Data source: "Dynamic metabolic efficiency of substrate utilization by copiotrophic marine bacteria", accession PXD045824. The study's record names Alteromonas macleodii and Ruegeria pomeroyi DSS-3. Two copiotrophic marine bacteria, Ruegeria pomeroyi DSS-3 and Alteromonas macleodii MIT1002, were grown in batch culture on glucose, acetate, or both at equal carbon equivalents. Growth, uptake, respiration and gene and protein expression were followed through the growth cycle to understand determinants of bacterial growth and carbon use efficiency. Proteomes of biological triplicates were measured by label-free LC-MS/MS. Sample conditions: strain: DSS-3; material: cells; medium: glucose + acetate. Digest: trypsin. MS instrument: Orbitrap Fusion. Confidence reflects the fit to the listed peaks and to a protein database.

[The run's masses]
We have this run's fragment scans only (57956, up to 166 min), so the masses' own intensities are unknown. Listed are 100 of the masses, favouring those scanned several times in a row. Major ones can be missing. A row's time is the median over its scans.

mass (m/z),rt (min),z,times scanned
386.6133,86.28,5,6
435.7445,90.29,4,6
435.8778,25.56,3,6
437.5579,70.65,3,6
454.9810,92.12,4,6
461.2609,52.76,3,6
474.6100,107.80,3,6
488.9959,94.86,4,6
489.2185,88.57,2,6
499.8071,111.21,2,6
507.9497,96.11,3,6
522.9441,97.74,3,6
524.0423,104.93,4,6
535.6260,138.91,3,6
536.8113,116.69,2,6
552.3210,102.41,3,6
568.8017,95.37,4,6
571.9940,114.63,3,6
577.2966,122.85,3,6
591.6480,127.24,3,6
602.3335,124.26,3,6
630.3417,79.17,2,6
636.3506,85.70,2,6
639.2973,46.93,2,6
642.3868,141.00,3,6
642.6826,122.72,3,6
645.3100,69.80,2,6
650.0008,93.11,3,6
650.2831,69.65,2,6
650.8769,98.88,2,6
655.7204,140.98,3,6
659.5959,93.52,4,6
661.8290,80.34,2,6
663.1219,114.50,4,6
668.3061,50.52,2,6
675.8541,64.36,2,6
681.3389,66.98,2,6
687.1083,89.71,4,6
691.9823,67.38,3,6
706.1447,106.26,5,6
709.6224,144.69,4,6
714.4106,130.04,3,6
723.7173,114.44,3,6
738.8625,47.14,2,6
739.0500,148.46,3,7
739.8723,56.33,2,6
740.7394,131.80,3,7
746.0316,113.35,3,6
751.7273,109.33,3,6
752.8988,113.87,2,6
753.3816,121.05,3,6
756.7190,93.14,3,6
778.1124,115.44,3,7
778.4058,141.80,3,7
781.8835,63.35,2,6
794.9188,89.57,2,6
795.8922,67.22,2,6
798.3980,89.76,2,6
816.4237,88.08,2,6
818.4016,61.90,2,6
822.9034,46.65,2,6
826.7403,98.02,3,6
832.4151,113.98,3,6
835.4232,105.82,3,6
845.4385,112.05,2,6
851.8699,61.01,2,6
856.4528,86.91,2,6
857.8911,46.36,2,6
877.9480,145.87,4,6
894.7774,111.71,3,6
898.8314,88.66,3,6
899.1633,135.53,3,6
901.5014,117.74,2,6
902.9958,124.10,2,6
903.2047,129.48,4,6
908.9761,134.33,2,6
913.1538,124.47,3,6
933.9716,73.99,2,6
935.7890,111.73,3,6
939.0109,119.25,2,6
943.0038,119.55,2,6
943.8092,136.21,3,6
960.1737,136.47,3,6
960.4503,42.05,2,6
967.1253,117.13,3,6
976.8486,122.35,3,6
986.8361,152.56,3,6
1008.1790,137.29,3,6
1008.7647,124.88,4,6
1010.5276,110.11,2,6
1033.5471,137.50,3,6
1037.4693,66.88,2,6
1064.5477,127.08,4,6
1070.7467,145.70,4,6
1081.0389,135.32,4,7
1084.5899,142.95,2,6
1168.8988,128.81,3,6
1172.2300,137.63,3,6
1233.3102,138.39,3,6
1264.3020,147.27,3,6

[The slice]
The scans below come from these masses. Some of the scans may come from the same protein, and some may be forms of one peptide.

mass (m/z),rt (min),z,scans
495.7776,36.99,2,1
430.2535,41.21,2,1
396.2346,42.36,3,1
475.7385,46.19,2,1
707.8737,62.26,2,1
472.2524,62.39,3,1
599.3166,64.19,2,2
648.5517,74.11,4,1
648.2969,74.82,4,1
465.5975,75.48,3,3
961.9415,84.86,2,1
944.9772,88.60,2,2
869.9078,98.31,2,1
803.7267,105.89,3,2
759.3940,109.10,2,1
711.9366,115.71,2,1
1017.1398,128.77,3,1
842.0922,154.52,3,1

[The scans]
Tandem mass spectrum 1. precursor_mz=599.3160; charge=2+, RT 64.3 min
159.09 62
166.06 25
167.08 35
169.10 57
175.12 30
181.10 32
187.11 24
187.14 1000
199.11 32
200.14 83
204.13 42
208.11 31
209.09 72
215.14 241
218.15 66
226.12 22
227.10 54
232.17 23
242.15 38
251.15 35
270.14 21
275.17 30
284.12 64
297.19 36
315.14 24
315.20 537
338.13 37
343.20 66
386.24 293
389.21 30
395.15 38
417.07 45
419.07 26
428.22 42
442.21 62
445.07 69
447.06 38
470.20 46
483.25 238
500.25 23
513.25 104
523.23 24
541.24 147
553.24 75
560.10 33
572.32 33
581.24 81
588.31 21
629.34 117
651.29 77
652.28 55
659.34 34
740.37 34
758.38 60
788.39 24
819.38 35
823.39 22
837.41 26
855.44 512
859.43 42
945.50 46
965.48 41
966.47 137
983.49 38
Peptide matches:
#1 TIQPEGWAPAK - confident
Assigned peaks: 159.09 imm(W); 169.10 int. AP; 187.14 a2; 199.11 int. PE-CO; 200.14 y2-H2O; 209.09 int. PE-H2O; 215.14 b2; 218.15 y2; 226.12 int. QP; 227.10 int. PE; 242.15 int. IQ; 284.12 int. PEG; 297.19 y3-H2O; 315.14 int. GWA; 315.20 y3; 343.20 b3; 386.24 y4; 428.22 y8²⁺; 470.20 int. PEGW; 483.25 y9-H2O²⁺; 541.24 int. PEGWA; 572.32 y5; 629.34 y6; 740.37 y7-H2O; 758.38 y7; 855.44 y8; 965.48 y9-H2O; 966.47 y9-NH3; 983.49 y9

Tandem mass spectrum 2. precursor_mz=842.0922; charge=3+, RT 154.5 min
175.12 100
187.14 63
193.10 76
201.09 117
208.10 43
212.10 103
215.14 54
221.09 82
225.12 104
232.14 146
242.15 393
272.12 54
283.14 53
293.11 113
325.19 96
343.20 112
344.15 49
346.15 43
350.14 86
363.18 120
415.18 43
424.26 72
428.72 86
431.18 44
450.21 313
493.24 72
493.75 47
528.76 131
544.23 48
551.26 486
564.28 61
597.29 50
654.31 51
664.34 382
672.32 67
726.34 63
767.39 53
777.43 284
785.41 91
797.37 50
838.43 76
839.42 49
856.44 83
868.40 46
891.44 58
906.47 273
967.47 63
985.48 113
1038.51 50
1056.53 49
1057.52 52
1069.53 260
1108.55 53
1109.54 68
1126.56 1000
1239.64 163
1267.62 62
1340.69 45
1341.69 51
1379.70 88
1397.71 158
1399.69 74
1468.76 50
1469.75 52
Peptide matches:
#1 LQTVDDLAEAAGTIGYEILTSMGR - confident
Assigned peaks: 175.12 y1; 187.14 int. TI-CO; 193.10 int. GY-CO; 201.09 int. AE; 215.14 int. TI; 221.09 int. GY; 225.12 b2-NH3; 232.14 y2; 242.15 b2; 272.12 int. AEA; 293.11 int. YE; 325.19 b3-H2O; 343.20 b3; 344.15 int. DDL; 346.15 y3-NH3; 350.14 int. GYE; 363.18 y3; 415.18 int. DDLA; 424.26 b4-H2O; 431.18 int. TVDD; 450.21 y4; 551.26 y5; 654.31 b6-H2O; 664.34 y6; 672.32 b6; 767.39 b7-H2O; 777.43 y7; 785.41 b7; 838.43 b8-H2O; 839.42 b8-NH3; 856.44 b8; 906.47 y8; 967.47 b9-H2O; 985.48 b9; 1038.51 b10-H2O; 1056.53 b10; 1057.52 b10 iso1; 1069.53 y9; 1108.55 y10-H2O; 1109.54 b11-H2O; 1126.56 y10; 1239.64 y11; 1267.62 b13-H2O; 1340.69 y12; 1341.69 y12 iso1; 1379.70 y13-H2O; 1397.71 y13; 1468.76 y14; 1469.75 y14 iso1

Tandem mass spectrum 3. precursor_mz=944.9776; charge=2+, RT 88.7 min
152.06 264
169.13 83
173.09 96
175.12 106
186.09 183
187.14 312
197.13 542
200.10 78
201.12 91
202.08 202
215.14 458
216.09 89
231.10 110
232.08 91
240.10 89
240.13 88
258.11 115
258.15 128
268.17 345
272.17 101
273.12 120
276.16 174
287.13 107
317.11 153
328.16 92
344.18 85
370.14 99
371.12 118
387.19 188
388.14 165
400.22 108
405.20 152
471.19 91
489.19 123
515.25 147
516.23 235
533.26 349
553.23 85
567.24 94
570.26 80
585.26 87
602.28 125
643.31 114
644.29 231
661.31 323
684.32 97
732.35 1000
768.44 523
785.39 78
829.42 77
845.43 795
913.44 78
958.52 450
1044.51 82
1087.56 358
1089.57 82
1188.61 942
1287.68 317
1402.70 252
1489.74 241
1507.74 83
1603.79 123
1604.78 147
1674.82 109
Peptide matches:
#1 LTANSDVTEIIAQQEEK - confident
Assigned peaks: 173.09 int. TA; 186.09 int. AN; 187.14 a2; 197.13 b2-H2O; 200.10 int. AQ; 201.12 int. VT; 202.08 int. NS; 215.14 b2; 231.10 int. TE; 240.10 int. QE-H2O; 258.11 int. QE; 258.15 y2-H2O; 268.17 b3-H2O; 273.12 int. ANS; 276.16 y2; 287.13 int. TAN; 317.11 int. NSD; 328.16 int. AQQ; 344.18 int. TEI; 387.19 y3-H2O; 388.14 int. ANSD; 400.22 b4; 405.20 y3; 515.25 y4-H2O; 516.23 y4-NH3; 533.26 y4; 585.26 b6-NH3; 602.28 b6; 643.31 y5-H2O; 644.29 y5-NH3; 661.31 y5; 684.32 b7-NH3; 732.35 y6; 845.43 y7; 958.52 y8; 1087.56 y9; 1188.61 y10; 1287.68 y11; 1402.70 y12; 1489.74 y13; 1603.79 y14; 1674.82 y15

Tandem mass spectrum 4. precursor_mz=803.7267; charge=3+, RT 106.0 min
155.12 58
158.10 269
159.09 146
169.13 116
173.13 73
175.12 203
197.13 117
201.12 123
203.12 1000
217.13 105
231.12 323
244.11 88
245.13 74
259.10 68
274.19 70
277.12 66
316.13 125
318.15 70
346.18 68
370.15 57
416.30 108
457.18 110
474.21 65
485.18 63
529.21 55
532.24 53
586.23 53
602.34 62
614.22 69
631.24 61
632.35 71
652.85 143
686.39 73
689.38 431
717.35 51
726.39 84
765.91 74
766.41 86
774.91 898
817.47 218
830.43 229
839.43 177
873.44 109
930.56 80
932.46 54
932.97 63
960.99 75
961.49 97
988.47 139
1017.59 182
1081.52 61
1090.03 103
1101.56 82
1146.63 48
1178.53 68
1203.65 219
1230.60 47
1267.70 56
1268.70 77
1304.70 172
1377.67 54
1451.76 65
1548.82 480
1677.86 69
Peptide matches:
#1 MVSGNGWEPFTGESLKGGGMLVR - confident
Assigned peaks: 159.09 imm(W); 173.13 int. SL-CO; 175.12 y1; 201.12 int. SL; 203.12 a2; 217.13 int. PF-CO; 231.12 b2; 244.11 int. GW; 245.13 int. PF; 259.10 int. SGN; 274.19 y2; 316.13 int. SGNG; 318.15 b3; 346.18 int. PFT; 529.21 b6-NH3; 532.24 int. PFTGE; 632.35 y6; 652.85 y13²⁺; 689.38 y7; 726.39 y14²⁺; 765.91 y15-H2O²⁺; 766.41 y15-H2O²⁺ iso1; 774.91 y15²⁺; 817.47 y8; 830.43 y16-H2O²⁺; 839.43 y16²⁺; 930.56 y9; 960.99 y18²⁺; 961.49 y18²⁺ iso1; 1017.59 y10; 1081.52 y21-NH3²⁺; 1090.03 y21²⁺; 1146.63 y11; 1203.65 y12; 1304.70 y13; 1451.76 y14; 1548.82 y15; 1677.86 y16

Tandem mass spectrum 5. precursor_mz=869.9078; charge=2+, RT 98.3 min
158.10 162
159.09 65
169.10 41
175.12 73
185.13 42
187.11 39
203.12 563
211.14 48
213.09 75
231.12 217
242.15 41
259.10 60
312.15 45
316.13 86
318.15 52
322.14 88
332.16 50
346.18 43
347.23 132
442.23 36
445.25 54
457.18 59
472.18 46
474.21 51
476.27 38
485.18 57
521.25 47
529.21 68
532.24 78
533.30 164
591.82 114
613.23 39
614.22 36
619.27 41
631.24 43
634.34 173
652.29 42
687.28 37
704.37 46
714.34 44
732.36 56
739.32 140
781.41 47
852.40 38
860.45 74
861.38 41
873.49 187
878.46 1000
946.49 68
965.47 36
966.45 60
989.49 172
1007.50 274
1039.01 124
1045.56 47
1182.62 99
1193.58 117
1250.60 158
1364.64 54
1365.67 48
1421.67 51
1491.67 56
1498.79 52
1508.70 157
Compared with scan 4, this peptide measures about 670.36 Da lighter. Recurring here: that scan's b2 and b3. Moved by the same mass: scan 4's y10 to 347.23 (y3 here), y11 to 476.27 (y4 here), y12 to 533.30 (y5 here), y13 to 634.34 (y6 here), y14 to 781.41 (y7 here).
Peptide matches:
#1 MVSGNGWEPFTGESLK - confident
Assigned peaks: 159.09 imm(W); 169.10 int. VS-H2O; 187.11 int. VS; 203.12 a2; 231.12 b2; 259.10 int. SGN; 316.13 int. SGNG; 318.15 b3; 346.18 int. PFT; 347.23 y3; 472.18 b5-NH3; 476.27 y4; 529.21 b6-NH3; 532.24 int. PFTGE; 533.30 y5; 619.27 int. PFTGES; 634.34 y6; 781.41 y7; 860.45 y8-H2O; 878.46 y8; 989.49 y9-H2O; 1007.50 y9; 1193.58 y10; 1250.60 y11; 1364.64 y12; 1421.67 y13; 1491.67 y14-NH3; 1508.70 y14

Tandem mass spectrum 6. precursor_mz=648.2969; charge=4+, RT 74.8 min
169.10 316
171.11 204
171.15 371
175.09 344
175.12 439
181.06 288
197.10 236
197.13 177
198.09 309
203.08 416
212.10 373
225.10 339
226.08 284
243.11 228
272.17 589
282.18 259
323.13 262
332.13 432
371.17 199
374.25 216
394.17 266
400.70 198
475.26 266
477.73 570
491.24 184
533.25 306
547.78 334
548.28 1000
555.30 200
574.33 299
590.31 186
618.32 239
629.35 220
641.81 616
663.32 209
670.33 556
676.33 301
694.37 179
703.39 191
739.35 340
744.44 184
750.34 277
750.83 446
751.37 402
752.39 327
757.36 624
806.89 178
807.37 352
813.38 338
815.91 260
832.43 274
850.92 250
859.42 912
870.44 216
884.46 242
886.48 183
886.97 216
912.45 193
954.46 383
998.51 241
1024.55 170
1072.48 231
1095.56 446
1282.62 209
Peptide matches:
#1 [Gln->pyro-Glu]-QNPALVM[Oxidation]SHLAC[Carbamidomethyl]ADEPGHDMNRK - fairly confident
Assigned peaks: 198.09 a2; 226.08 b2; 323.13 b3; 394.17 b4; 400.70 y6²⁺; 477.73 y8²⁺; 533.25 y9-H2O²⁺; 663.32 y5; 954.46 y8

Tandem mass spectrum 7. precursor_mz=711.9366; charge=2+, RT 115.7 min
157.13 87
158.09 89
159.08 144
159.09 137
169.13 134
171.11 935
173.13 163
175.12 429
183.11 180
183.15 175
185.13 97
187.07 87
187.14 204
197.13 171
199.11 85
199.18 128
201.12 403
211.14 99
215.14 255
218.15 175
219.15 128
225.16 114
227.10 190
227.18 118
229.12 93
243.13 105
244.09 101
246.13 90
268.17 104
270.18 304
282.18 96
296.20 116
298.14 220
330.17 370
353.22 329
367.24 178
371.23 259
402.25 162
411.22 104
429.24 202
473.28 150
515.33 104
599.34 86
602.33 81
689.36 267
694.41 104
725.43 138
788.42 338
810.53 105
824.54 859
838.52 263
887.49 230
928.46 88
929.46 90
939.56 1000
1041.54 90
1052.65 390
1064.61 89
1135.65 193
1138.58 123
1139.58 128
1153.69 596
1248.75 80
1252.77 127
Peptide matches:
#1 AVVTLDLPVIQVR - confident
Assigned peaks: 158.09 y1-NH3; 169.13 int. PV-CO; 171.11 b2; 173.13 int. VT-CO; 175.12 y1; 183.11 int. VT-H2O; 183.15 int. LP-CO; 187.14 int. TL-CO; 197.13 int. PV; 201.12 int. VT; 211.14 int. LP; 215.14 int. TL; 229.12 int. LD; 270.18 b3; 330.17 int. TLD; 353.22 b4-H2O; 371.23 b4; 402.25 y3; 429.24 int. VTLD; 515.33 y4; 599.34 b6; 694.41 b7-H2O; 824.54 y7; 939.56 y8; 1052.65 y9; 1153.69 y10; 1248.75 b12; 1252.77 y11
Probably mixed in: VIREVQLPEAIVVSELANR, charge 3, m/z 712.41; its peaks: 473.28 y4; 602.33 y5; 689.36 y6; 725.43 b6; 788.42 y7; 838.52 b7; 887.49 y8; 1064.61 b9; 1135.65 b10

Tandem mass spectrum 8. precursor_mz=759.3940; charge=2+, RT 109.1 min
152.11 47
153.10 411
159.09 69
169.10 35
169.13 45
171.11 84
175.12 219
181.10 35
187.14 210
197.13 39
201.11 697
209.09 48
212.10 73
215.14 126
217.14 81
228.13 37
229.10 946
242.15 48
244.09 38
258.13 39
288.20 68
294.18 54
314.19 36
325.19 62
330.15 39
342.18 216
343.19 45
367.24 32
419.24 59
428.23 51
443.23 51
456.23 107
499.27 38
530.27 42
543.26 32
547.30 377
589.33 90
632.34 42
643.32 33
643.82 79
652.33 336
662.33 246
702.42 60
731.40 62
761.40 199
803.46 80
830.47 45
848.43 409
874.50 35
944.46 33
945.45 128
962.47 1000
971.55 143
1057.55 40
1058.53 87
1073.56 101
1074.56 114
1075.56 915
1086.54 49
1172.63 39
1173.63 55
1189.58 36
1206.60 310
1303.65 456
Peptide matches:
#1 LTPMINSVDQMLR - confident
Assigned peaks: 175.12 y1; 187.14 a2; 197.13 b2-H2O; 201.11 int. PM-CO; 215.14 b2; 228.13 int. IN; 229.10 int. PM; 244.09 int. DQ; 288.20 y2; 294.18 b3-H2O; 330.15 int. TPM; 342.18 int. PMI; 419.24 y3; 443.23 b4; 456.23 int. PMIN; 530.27 y4-NH3; 543.26 int. PMINS; 547.30 y4; 643.32 y11-H2O²⁺; 643.82 y11-NH3²⁺; 652.33 y11²⁺; 662.33 y5; 761.40 y6; 848.43 y7; 944.46 y8-H2O; 945.45 y8-NH3; 962.47 y8; 1057.55 y9-H2O; 1058.53 y9-NH3; 1075.56 y9; 1189.58 y10-NH3; 1206.60 y10; 1303.65 y11
Probably mixed in: AVAWAVEQSGSTDPATLAETLR, charge 3, m/z 758.38; its peaks: 171.11 b2; 242.15 b3; 428.23 b4; 499.27 b5; 589.33 y5; 702.42 y6; 803.46 y7; 874.50 y8; 971.55 y9

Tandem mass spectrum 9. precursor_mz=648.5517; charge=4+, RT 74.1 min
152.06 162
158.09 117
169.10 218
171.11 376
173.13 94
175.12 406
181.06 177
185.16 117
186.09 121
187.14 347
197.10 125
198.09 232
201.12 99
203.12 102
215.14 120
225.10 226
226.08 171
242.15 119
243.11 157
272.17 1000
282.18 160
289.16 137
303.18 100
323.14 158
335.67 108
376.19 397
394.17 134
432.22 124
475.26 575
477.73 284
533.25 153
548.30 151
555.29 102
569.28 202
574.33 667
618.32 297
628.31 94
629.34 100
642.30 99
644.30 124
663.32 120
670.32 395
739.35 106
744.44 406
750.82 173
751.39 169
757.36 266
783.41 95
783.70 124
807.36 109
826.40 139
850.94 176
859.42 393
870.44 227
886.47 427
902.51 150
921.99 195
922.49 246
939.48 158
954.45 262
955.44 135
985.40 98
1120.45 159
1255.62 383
Against scan 6, this peptide measures about 1.02 Da heavier. Shared peaks include scan 6's y5, y8 and y8²⁺.
Peptide matches:
#1 QNPALVMSHLAC[Carbamidomethyl]ADEPGHDMNRK - fairly confident
Assigned peaks: 225.10 b2-H2O; 226.08 b2-NH3; 243.11 b2; 323.14 b3-NH3; 394.17 b4-NH3; 477.73 y8²⁺; 533.25 y9-H2O²⁺; 548.30 y4; 644.30 precursor-NH3⁴⁺; 663.32 y5; 750.82 y13²⁺; 783.70 y21³⁺; 807.36 y14²⁺; 954.45 y8
Probably mixed in: VAASDRPELTSAGIVVSGGR, charge 3, m/z 648.02; its peaks: 171.11 b2; 175.12 y1; 242.15 b3; 289.16 y3; 376.19 y4; 475.26 y5; 574.33 y6; 744.44 y8; 826.40 b8; 902.51 y10; 1255.62 b13

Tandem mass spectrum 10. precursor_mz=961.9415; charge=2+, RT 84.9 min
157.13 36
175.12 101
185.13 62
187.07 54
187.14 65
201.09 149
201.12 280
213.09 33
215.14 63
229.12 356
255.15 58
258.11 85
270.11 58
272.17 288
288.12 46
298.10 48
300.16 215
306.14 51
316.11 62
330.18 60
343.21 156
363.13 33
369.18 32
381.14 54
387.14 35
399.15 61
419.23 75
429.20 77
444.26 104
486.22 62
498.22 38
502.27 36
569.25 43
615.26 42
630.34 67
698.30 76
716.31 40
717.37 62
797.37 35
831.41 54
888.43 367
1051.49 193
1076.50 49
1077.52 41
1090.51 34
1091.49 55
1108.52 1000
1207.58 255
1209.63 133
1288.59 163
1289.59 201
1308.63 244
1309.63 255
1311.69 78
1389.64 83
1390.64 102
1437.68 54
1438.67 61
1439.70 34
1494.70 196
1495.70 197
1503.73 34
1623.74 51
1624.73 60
Peptide matches:
#1 DLAEGETVGYGNSWTAPR - fairly confident
Assigned peaks: 157.13 int. LA-CO; 175.12 y1; 185.13 int. LA; 187.07 int. EG; 201.09 int. AE; 201.12 a2; 229.12 b2; 255.15 y2-NH3; 258.11 int. AEG; 272.17 y2; 298.10 int. EGE-H2O; 300.16 b3; 316.11 int. EGE; 343.21 y3; 429.20 b4; 444.26 y4; 486.22 b5; 615.26 b6; 630.34 y5; 698.30 b7-H2O; 716.31 b7; 717.37 y6; 797.37 b8-H2O; 831.41 y7; 888.43 y8; 1051.49 y9; 1090.51 y10-H2O; 1091.49 y10-NH3; 1108.52 y10; 1207.58 y11; 1308.63 y12; 1309.63 y12 iso1; 1437.68 y13; 1438.67 y13 iso1; 1494.70 y14; 1495.70 y14 iso1; 1623.74 y15; 1624.73 y15 iso1

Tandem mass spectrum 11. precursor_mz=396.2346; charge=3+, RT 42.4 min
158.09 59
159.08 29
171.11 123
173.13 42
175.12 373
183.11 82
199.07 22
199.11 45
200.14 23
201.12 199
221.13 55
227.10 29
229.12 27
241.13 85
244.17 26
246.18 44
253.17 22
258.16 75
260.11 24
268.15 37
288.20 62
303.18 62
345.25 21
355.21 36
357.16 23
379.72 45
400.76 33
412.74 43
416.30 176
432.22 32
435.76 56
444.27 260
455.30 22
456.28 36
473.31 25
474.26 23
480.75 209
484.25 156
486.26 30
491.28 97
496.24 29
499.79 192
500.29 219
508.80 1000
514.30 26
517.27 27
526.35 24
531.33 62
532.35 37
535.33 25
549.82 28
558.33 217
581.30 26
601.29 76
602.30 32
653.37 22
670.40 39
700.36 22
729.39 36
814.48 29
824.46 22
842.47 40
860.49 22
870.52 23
Peptide matches:
#1 AVESIRDKLR - confident
Assigned peaks: 158.09 y1-NH3; 171.11 b2; 173.13 int. SI-CO; 175.12 y1; 183.11 int. SI-H2O; 200.14 y3-NH3²⁺; 201.12 int. SI; 229.12 int. VE; 288.20 y2; 400.76 y6²⁺; 416.30 y3; 435.76 y7-NH3²⁺; 444.27 y7²⁺; 486.26 int. ESIR; 499.79 y8-H2O²⁺; 500.29 y8-NH3²⁺; 508.80 y8²⁺; 514.30 y4-NH3; 531.33 y4; 549.82 y9-NH3²⁺; 558.33 y9²⁺; 670.40 y5-NH3; 870.52 y7-NH3
Probably mixed in: TRPEPMQVVK, charge 3, m/z 395.55; its peaks: 246.18 y2; 258.16 b2; 345.25 y3; 355.21 b3; 473.31 y4; 484.25 b4; 581.30 b5

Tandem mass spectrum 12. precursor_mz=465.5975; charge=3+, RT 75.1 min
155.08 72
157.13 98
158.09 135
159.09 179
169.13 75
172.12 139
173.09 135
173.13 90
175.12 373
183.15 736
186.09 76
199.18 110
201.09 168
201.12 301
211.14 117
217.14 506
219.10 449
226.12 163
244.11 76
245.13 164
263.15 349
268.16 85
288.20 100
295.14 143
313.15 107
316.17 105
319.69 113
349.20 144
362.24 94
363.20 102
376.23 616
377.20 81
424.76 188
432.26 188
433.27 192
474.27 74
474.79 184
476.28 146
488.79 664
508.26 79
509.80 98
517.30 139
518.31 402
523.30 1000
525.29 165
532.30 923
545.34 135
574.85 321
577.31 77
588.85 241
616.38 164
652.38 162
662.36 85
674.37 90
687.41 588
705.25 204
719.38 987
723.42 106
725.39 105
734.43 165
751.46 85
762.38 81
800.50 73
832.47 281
Peptide matches:
#1 RRPDLLPQSLAE - leaning
#2 RRPDLLPQSIAE - doubtful
Assigned peaks for the leading candidate: 201.09 y2-H2O; 219.10 y2; 263.15 b4²⁺; 295.14 int. PQS-H2O; 313.15 int. PQS; 319.69 b5²⁺; 376.23 b6²⁺; 424.76 b7²⁺; 488.79 b8²⁺; 508.26 b4-NH3; 523.30 b9-H2O²⁺; 525.29 b4; 532.30 b9²⁺; 588.85 b10²⁺; 734.43 b6-NH3; 751.46 b6

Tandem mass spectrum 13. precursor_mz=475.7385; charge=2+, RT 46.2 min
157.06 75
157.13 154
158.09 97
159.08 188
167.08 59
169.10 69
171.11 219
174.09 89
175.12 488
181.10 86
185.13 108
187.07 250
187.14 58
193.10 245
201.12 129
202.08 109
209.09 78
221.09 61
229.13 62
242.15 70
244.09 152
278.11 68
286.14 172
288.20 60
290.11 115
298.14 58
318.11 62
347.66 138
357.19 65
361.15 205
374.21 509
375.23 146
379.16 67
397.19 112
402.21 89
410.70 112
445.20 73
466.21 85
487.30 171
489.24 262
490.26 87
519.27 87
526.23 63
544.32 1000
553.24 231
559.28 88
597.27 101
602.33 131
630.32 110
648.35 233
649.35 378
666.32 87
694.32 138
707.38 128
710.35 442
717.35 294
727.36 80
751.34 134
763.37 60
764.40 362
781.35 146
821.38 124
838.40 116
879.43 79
Peptide matches:
#1 ADGYGLGAAR - confident
Assigned peaks: 158.09 y1-NH3; 159.08 a2; 175.12 y1; 187.07 b2; 242.15 int. LGA; 244.09 b3; 278.11 int. GYG; 357.19 y4-NH3; 374.21 y4; 487.30 y5; 544.32 y6; 707.38 y7; 764.40 y8; 879.43 y9

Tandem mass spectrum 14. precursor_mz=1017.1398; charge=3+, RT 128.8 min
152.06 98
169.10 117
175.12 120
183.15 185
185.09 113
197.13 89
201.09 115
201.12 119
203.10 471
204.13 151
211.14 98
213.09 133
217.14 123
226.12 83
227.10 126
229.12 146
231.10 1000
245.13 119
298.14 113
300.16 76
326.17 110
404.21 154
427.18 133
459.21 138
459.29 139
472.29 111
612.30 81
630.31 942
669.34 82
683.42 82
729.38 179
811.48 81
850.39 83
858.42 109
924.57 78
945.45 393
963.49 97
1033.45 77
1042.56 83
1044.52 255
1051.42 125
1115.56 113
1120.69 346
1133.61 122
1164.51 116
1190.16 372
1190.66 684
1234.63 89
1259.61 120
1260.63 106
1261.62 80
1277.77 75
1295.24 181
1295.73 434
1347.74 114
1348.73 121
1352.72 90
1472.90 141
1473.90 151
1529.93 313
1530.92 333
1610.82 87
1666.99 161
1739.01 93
Peptide matches:
#1 MLMTGEADMALLDLEGGDAAVSEVPEAEGK - fairly confident
Assigned peaks: 204.13 y2; 217.14 a2; 245.13 b2; 298.14 int. PEA; 300.16 int. LEG; 326.17 int. EVP; 404.21 y4; 427.18 int. PEAE; 459.21 b4-H2O; 612.30 y6-H2O; 630.31 y6; 729.38 y7; 858.42 y8; 945.45 y9; 1044.52 y10; 1051.42 b10; 1115.56 y11; 1164.51 b11
Probably mixed in: TEIDPLPAMAEAAAHGPVGVPVIQGAGLPLR, charge 3, m/z 1016.54; its peaks: 175.12 y1; 231.10 b2; 669.34 b6; 683.42 y7; 811.48 y8; 924.57 y9; 1120.69 y11

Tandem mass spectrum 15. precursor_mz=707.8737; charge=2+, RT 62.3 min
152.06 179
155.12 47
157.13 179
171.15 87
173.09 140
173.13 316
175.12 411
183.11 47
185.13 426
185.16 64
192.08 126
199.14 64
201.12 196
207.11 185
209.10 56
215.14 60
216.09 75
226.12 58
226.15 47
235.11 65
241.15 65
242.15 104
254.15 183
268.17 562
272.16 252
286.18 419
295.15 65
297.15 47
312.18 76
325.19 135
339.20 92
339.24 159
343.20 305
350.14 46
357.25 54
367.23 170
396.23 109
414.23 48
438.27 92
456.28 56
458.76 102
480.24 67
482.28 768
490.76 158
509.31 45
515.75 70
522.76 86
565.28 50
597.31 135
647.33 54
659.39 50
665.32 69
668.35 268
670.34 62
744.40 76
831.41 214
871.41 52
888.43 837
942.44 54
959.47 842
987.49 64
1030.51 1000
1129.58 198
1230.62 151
Peptide matches:
#1 IATVAAGYADGLHR - confident
Assigned peaks: 157.13 a2; 173.09 int. AT; 173.13 int. TV-CO; 175.12 y1; 183.11 int. TV-H2O; 185.13 b2; 201.12 int. TV; 207.11 int. YA-CO; 235.11 int. YA; 242.15 int. VAA; 254.15 int. ATV-H2O; 268.17 b3-H2O; 272.16 int. ATV; 286.18 b3; 295.15 y2-NH3; 312.18 y2; 343.20 int. ATVA; 367.23 b4-H2O; 438.27 b5-H2O; 456.28 b5; 480.24 y9²⁺; 482.28 y4; 509.31 b6-H2O; 515.75 y10²⁺; 597.31 y5; 668.35 y6; 831.41 y7; 871.41 y8-NH3; 888.43 y8; 942.44 y9-NH3; 959.47 y9; 1030.51 y10; 1129.58 y11; 1230.62 y12

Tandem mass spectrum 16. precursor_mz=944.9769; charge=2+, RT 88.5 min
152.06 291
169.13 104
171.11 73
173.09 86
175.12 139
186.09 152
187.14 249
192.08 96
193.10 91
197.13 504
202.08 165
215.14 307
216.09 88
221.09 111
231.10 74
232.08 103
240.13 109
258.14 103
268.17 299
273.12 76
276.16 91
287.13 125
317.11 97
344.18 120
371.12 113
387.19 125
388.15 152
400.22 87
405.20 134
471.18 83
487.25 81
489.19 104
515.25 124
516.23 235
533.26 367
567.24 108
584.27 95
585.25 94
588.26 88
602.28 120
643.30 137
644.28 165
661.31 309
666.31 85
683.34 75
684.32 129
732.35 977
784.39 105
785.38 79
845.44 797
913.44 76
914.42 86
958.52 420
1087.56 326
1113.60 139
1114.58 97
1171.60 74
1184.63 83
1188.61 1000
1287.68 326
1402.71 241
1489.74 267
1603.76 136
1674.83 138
The same precursor as scan 3 and at about the same time. The peaks in common include that scan's y7, y8, y9, y10, y11, y12, y13 and y15.
Peptide matches:
#1 LTANSDVTEIIAQQEEK - confident
Assigned peaks: 173.09 int. TA; 186.09 int. AN; 187.14 a2; 197.13 b2-H2O; 202.08 int. NS; 215.14 b2; 231.10 int. TE; 258.14 y2-H2O; 268.17 b3-H2O; 273.12 int. ANS; 276.16 y2; 287.13 int. TAN; 317.11 int. NSD; 344.18 int. TEI; 387.19 y3-H2O; 388.15 int. ANSD; 400.22 b4; 405.20 y3; 487.25 b5; 515.25 y4-H2O; 516.23 y4-NH3; 533.26 y4; 584.27 b6-H2O; 585.25 b6-NH3; 602.28 b6; 643.30 y5-H2O; 644.28 y5-NH3; 661.31 y5; 683.34 b7-H2O; 684.32 b7-NH3; 732.35 y6; 845.44 y7; 958.52 y8; 1087.56 y9; 1188.61 y10; 1287.68 y11; 1402.71 y12; 1489.74 y13; 1674.83 y15

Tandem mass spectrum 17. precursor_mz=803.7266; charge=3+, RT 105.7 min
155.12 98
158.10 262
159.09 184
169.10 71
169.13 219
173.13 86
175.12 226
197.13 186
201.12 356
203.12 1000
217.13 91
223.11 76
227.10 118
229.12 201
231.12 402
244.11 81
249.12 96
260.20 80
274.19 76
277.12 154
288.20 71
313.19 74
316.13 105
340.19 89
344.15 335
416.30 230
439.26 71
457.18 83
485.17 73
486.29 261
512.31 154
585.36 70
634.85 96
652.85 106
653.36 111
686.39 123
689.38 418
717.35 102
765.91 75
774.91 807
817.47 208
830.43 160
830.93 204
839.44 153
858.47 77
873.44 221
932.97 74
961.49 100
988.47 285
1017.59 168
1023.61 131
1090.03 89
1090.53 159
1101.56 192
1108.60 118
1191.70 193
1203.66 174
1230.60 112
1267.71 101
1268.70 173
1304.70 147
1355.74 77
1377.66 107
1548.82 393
The same precursor as scan 4 and at about the same time. The peaks in common include that scan's y10, y12, y13, y13²⁺, y15, y15²⁺, y16²⁺ and y21²⁺.
Peptide matches:
#1 MVSGNGWEPFTGESLKGGGMLVR - fairly confident
Assigned peaks: 159.09 imm(W); 173.13 int. SL-CO; 175.12 y1; 201.12 int. SL; 203.12 a2; 227.10 int. EP; 231.12 b2; 244.11 int. GW; 249.12 int. FT; 274.19 y2; 316.13 int. WE; 652.85 y13²⁺; 653.36 y13²⁺ iso1; 689.38 y7; 765.91 y15-H2O²⁺; 774.91 y15²⁺; 817.47 y8; 830.43 y16-H2O²⁺; 830.93 y16-H2O²⁺ iso1; 839.44 y16²⁺; 1017.59 y10; 1090.03 y21²⁺; 1090.53 y21²⁺ iso1; 1203.66 y12; 1304.70 y13; 1548.82 y15
Probably mixed in: DLDAPAPEIVVPELK, charge 2, m/z 803.44; its peaks: 229.12 b2; 260.20 y2; 344.15 b3; 486.29 y4; 585.36 y5; 1023.61 y9; 1191.70 y11

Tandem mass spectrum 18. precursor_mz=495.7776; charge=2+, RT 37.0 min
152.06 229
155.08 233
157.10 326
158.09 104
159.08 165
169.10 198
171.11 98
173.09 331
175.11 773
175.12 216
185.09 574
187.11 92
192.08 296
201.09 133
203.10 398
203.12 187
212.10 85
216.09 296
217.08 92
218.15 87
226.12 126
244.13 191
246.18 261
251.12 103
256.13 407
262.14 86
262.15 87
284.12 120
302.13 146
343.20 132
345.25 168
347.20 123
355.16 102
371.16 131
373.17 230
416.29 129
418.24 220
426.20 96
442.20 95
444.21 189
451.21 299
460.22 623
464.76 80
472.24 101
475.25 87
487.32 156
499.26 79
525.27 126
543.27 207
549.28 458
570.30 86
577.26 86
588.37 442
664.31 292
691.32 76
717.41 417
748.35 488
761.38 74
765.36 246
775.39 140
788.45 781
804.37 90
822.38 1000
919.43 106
Peptide matches:
#1 TTAETAAVVK - confident
Assigned peaks: 175.11 a2; 185.09 b2-H2O; 203.10 b2; 244.13 int. TAA; 246.18 y2; 256.13 b3-H2O; 284.12 int. TAE-H2O; 302.13 int. TAE; 343.20 int. TAAV; 345.25 y3; 373.17 int. AETA; 416.29 y4; 487.32 y5; 588.37 y6; 717.41 y7; 788.45 y8
Probably mixed in: APGTDMATAR, charge 2, m/z 495.74; its peaks: 169.10 b2; 175.12 y1; 226.12 b3; 347.20 y3; 418.24 y4; 442.20 b5; 549.28 y5; 664.31 y6; 822.38 y8; 919.43 y9

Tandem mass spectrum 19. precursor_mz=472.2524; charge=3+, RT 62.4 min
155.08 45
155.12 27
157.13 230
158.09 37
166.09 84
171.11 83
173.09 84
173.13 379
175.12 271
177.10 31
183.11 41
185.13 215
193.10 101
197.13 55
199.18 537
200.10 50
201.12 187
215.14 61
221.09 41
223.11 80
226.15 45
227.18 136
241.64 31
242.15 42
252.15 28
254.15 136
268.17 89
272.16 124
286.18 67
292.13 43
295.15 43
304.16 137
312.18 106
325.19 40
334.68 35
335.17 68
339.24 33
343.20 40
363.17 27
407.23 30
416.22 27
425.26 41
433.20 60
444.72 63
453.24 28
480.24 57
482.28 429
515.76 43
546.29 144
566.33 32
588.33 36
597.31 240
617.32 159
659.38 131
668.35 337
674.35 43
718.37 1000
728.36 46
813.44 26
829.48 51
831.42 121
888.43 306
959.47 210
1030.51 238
The same neutral mass as scan 15, in a different charge state and at about the same time. Recurring here: that scan's y4, y5, y6, y8, y9, y9²⁺, y10 and y10²⁺.
Peptide matches:
#1 IATVAAGYADGLHR - confident
Assigned peaks: 155.08 int. AT-H2O; 157.13 a2; 158.09 y1-NH3; 171.11 int. VA; 173.09 int. AT; 173.13 int. TV-CO; 175.12 y1; 183.11 int. TV-H2O; 185.13 b2; 193.10 int. GY-CO; 200.10 int. AAG; 201.12 int. TV; 221.09 int. GY; 241.64 y4²⁺; 242.15 int. VAA; 254.15 int. ATV-H2O; 268.17 b3-H2O; 272.16 int. ATV; 286.18 b3; 292.13 int. AGY; 295.15 y2-NH3; 312.18 y2; 334.68 y6²⁺; 343.20 int. ATVA; 363.17 int. AAGY; 425.26 y3; 444.72 y8²⁺; 480.24 y9²⁺; 482.28 y4; 515.76 y10²⁺; 566.33 b7-H2O; 597.31 y5; 668.35 y6; 888.43 y8; 959.47 y9; 1030.51 y10

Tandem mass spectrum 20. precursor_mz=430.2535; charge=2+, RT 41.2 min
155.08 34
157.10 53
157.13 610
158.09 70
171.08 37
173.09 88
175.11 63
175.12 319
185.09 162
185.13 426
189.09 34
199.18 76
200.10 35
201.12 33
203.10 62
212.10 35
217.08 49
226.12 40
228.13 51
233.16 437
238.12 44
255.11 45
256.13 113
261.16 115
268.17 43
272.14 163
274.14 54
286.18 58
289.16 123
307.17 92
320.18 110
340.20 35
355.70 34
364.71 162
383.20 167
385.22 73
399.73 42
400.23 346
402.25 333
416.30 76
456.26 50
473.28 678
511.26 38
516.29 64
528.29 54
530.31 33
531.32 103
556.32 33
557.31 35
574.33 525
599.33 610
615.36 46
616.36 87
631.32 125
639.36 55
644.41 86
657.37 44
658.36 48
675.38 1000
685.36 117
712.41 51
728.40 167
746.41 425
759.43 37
Peptide matches:
#1 LATTALNR - confident
Assigned peaks: 155.08 int. AT-H2O; 157.13 a2; 158.09 y1-NH3; 173.09 int. AT; 175.11 int. TT-CO; 175.12 y1; 185.09 int. TT-H2O; 185.13 b2; 203.10 int. TT; 228.13 int. LN; 256.13 int. ATT-H2O; 268.17 b3-H2O; 272.14 y2-NH3; 274.14 int. ATT; 286.18 b3; 289.16 y2; 364.71 y7-H2O²⁺; 385.22 y3-NH3; 402.25 y3; 456.26 y4-NH3; 473.28 y4; 556.32 y5-H2O; 557.31 y5-NH3; 574.33 y5; 657.37 y6-H2O; 658.36 y6-NH3; 675.38 y6; 728.40 y7-H2O; 746.41 y7
Probably mixed in: FIAQPGAR, charge 2, m/z 430.24; its peaks: 261.16 b2; 400.23 y4; 528.29 y5; 599.33 y6; 685.36 b7; 712.41 y7

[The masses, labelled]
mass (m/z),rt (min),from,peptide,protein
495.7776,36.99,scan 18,TTAETAAVVK,alr
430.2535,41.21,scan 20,LATTALNR,LysM domain protein (Q5LUJ2)
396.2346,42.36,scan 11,AVESIRDKLR,alr
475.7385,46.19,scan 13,ADGYGLGAAR,alr
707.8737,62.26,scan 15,IATVAAGYADGLHR,alr
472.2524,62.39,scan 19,IATVAAGYADGLHR,alr
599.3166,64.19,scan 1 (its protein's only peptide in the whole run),TIQPEGWAPAK,Endoribonuclease L-PSP family protein (Q5LKI1) (rests on one peptide)
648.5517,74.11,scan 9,QNPALVMSHLAC[Carbamidomethyl]ADEPGHDMNRK,alr
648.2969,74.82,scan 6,[Gln->pyro-Glu]-QNPALVM[Oxidation]SHLAC[Carbamidomethyl]ADEPGHDMNRK,alr
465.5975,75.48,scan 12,RRPDLLPQSLAE (I or L uncertain),alr
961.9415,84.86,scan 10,DLAEGETVGYGNSWTAPR,alr
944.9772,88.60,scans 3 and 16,LTANSDVTEIIAQQEEK,LysM domain protein (Q5LUJ2)
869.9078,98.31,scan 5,MVSGNGWEPFTGESLK,LysM domain protein (Q5LUJ2)
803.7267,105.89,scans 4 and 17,MVSGNGWEPFTGESLKGGGMLVR,LysM domain protein (Q5LUJ2)
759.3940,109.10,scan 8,LTPMINSVDQMLR,alr
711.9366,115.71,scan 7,AVVTLDLPVIQVR,alr
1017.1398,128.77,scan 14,MLMTGEADMALLDLEGGDAAVSEVPEAEGK,LysM domain protein (Q5LUJ2)
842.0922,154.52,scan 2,LQTVDDLAEAAGTIGYEILTSMGR,alr

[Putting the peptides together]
- Scans 2, 6, 7, 8, 9, 10, 11, 12, 13, 15, 18 and 19: 10 peptides of Alanine racemase (alr, Q5LQ26). These scans cover residues 28-47, 100-112, 150-172, 224-254, 258-271, 317-340 and 356-377 of its 377 residues.
- Scans 3, 4, 5, 14, 16, 17 and 20: 5 peptides of LysM domain protein (SPO1062, Q5LUJ2). These scans cover residues 86-102, 118-148 and 275-304 of its 364 residues.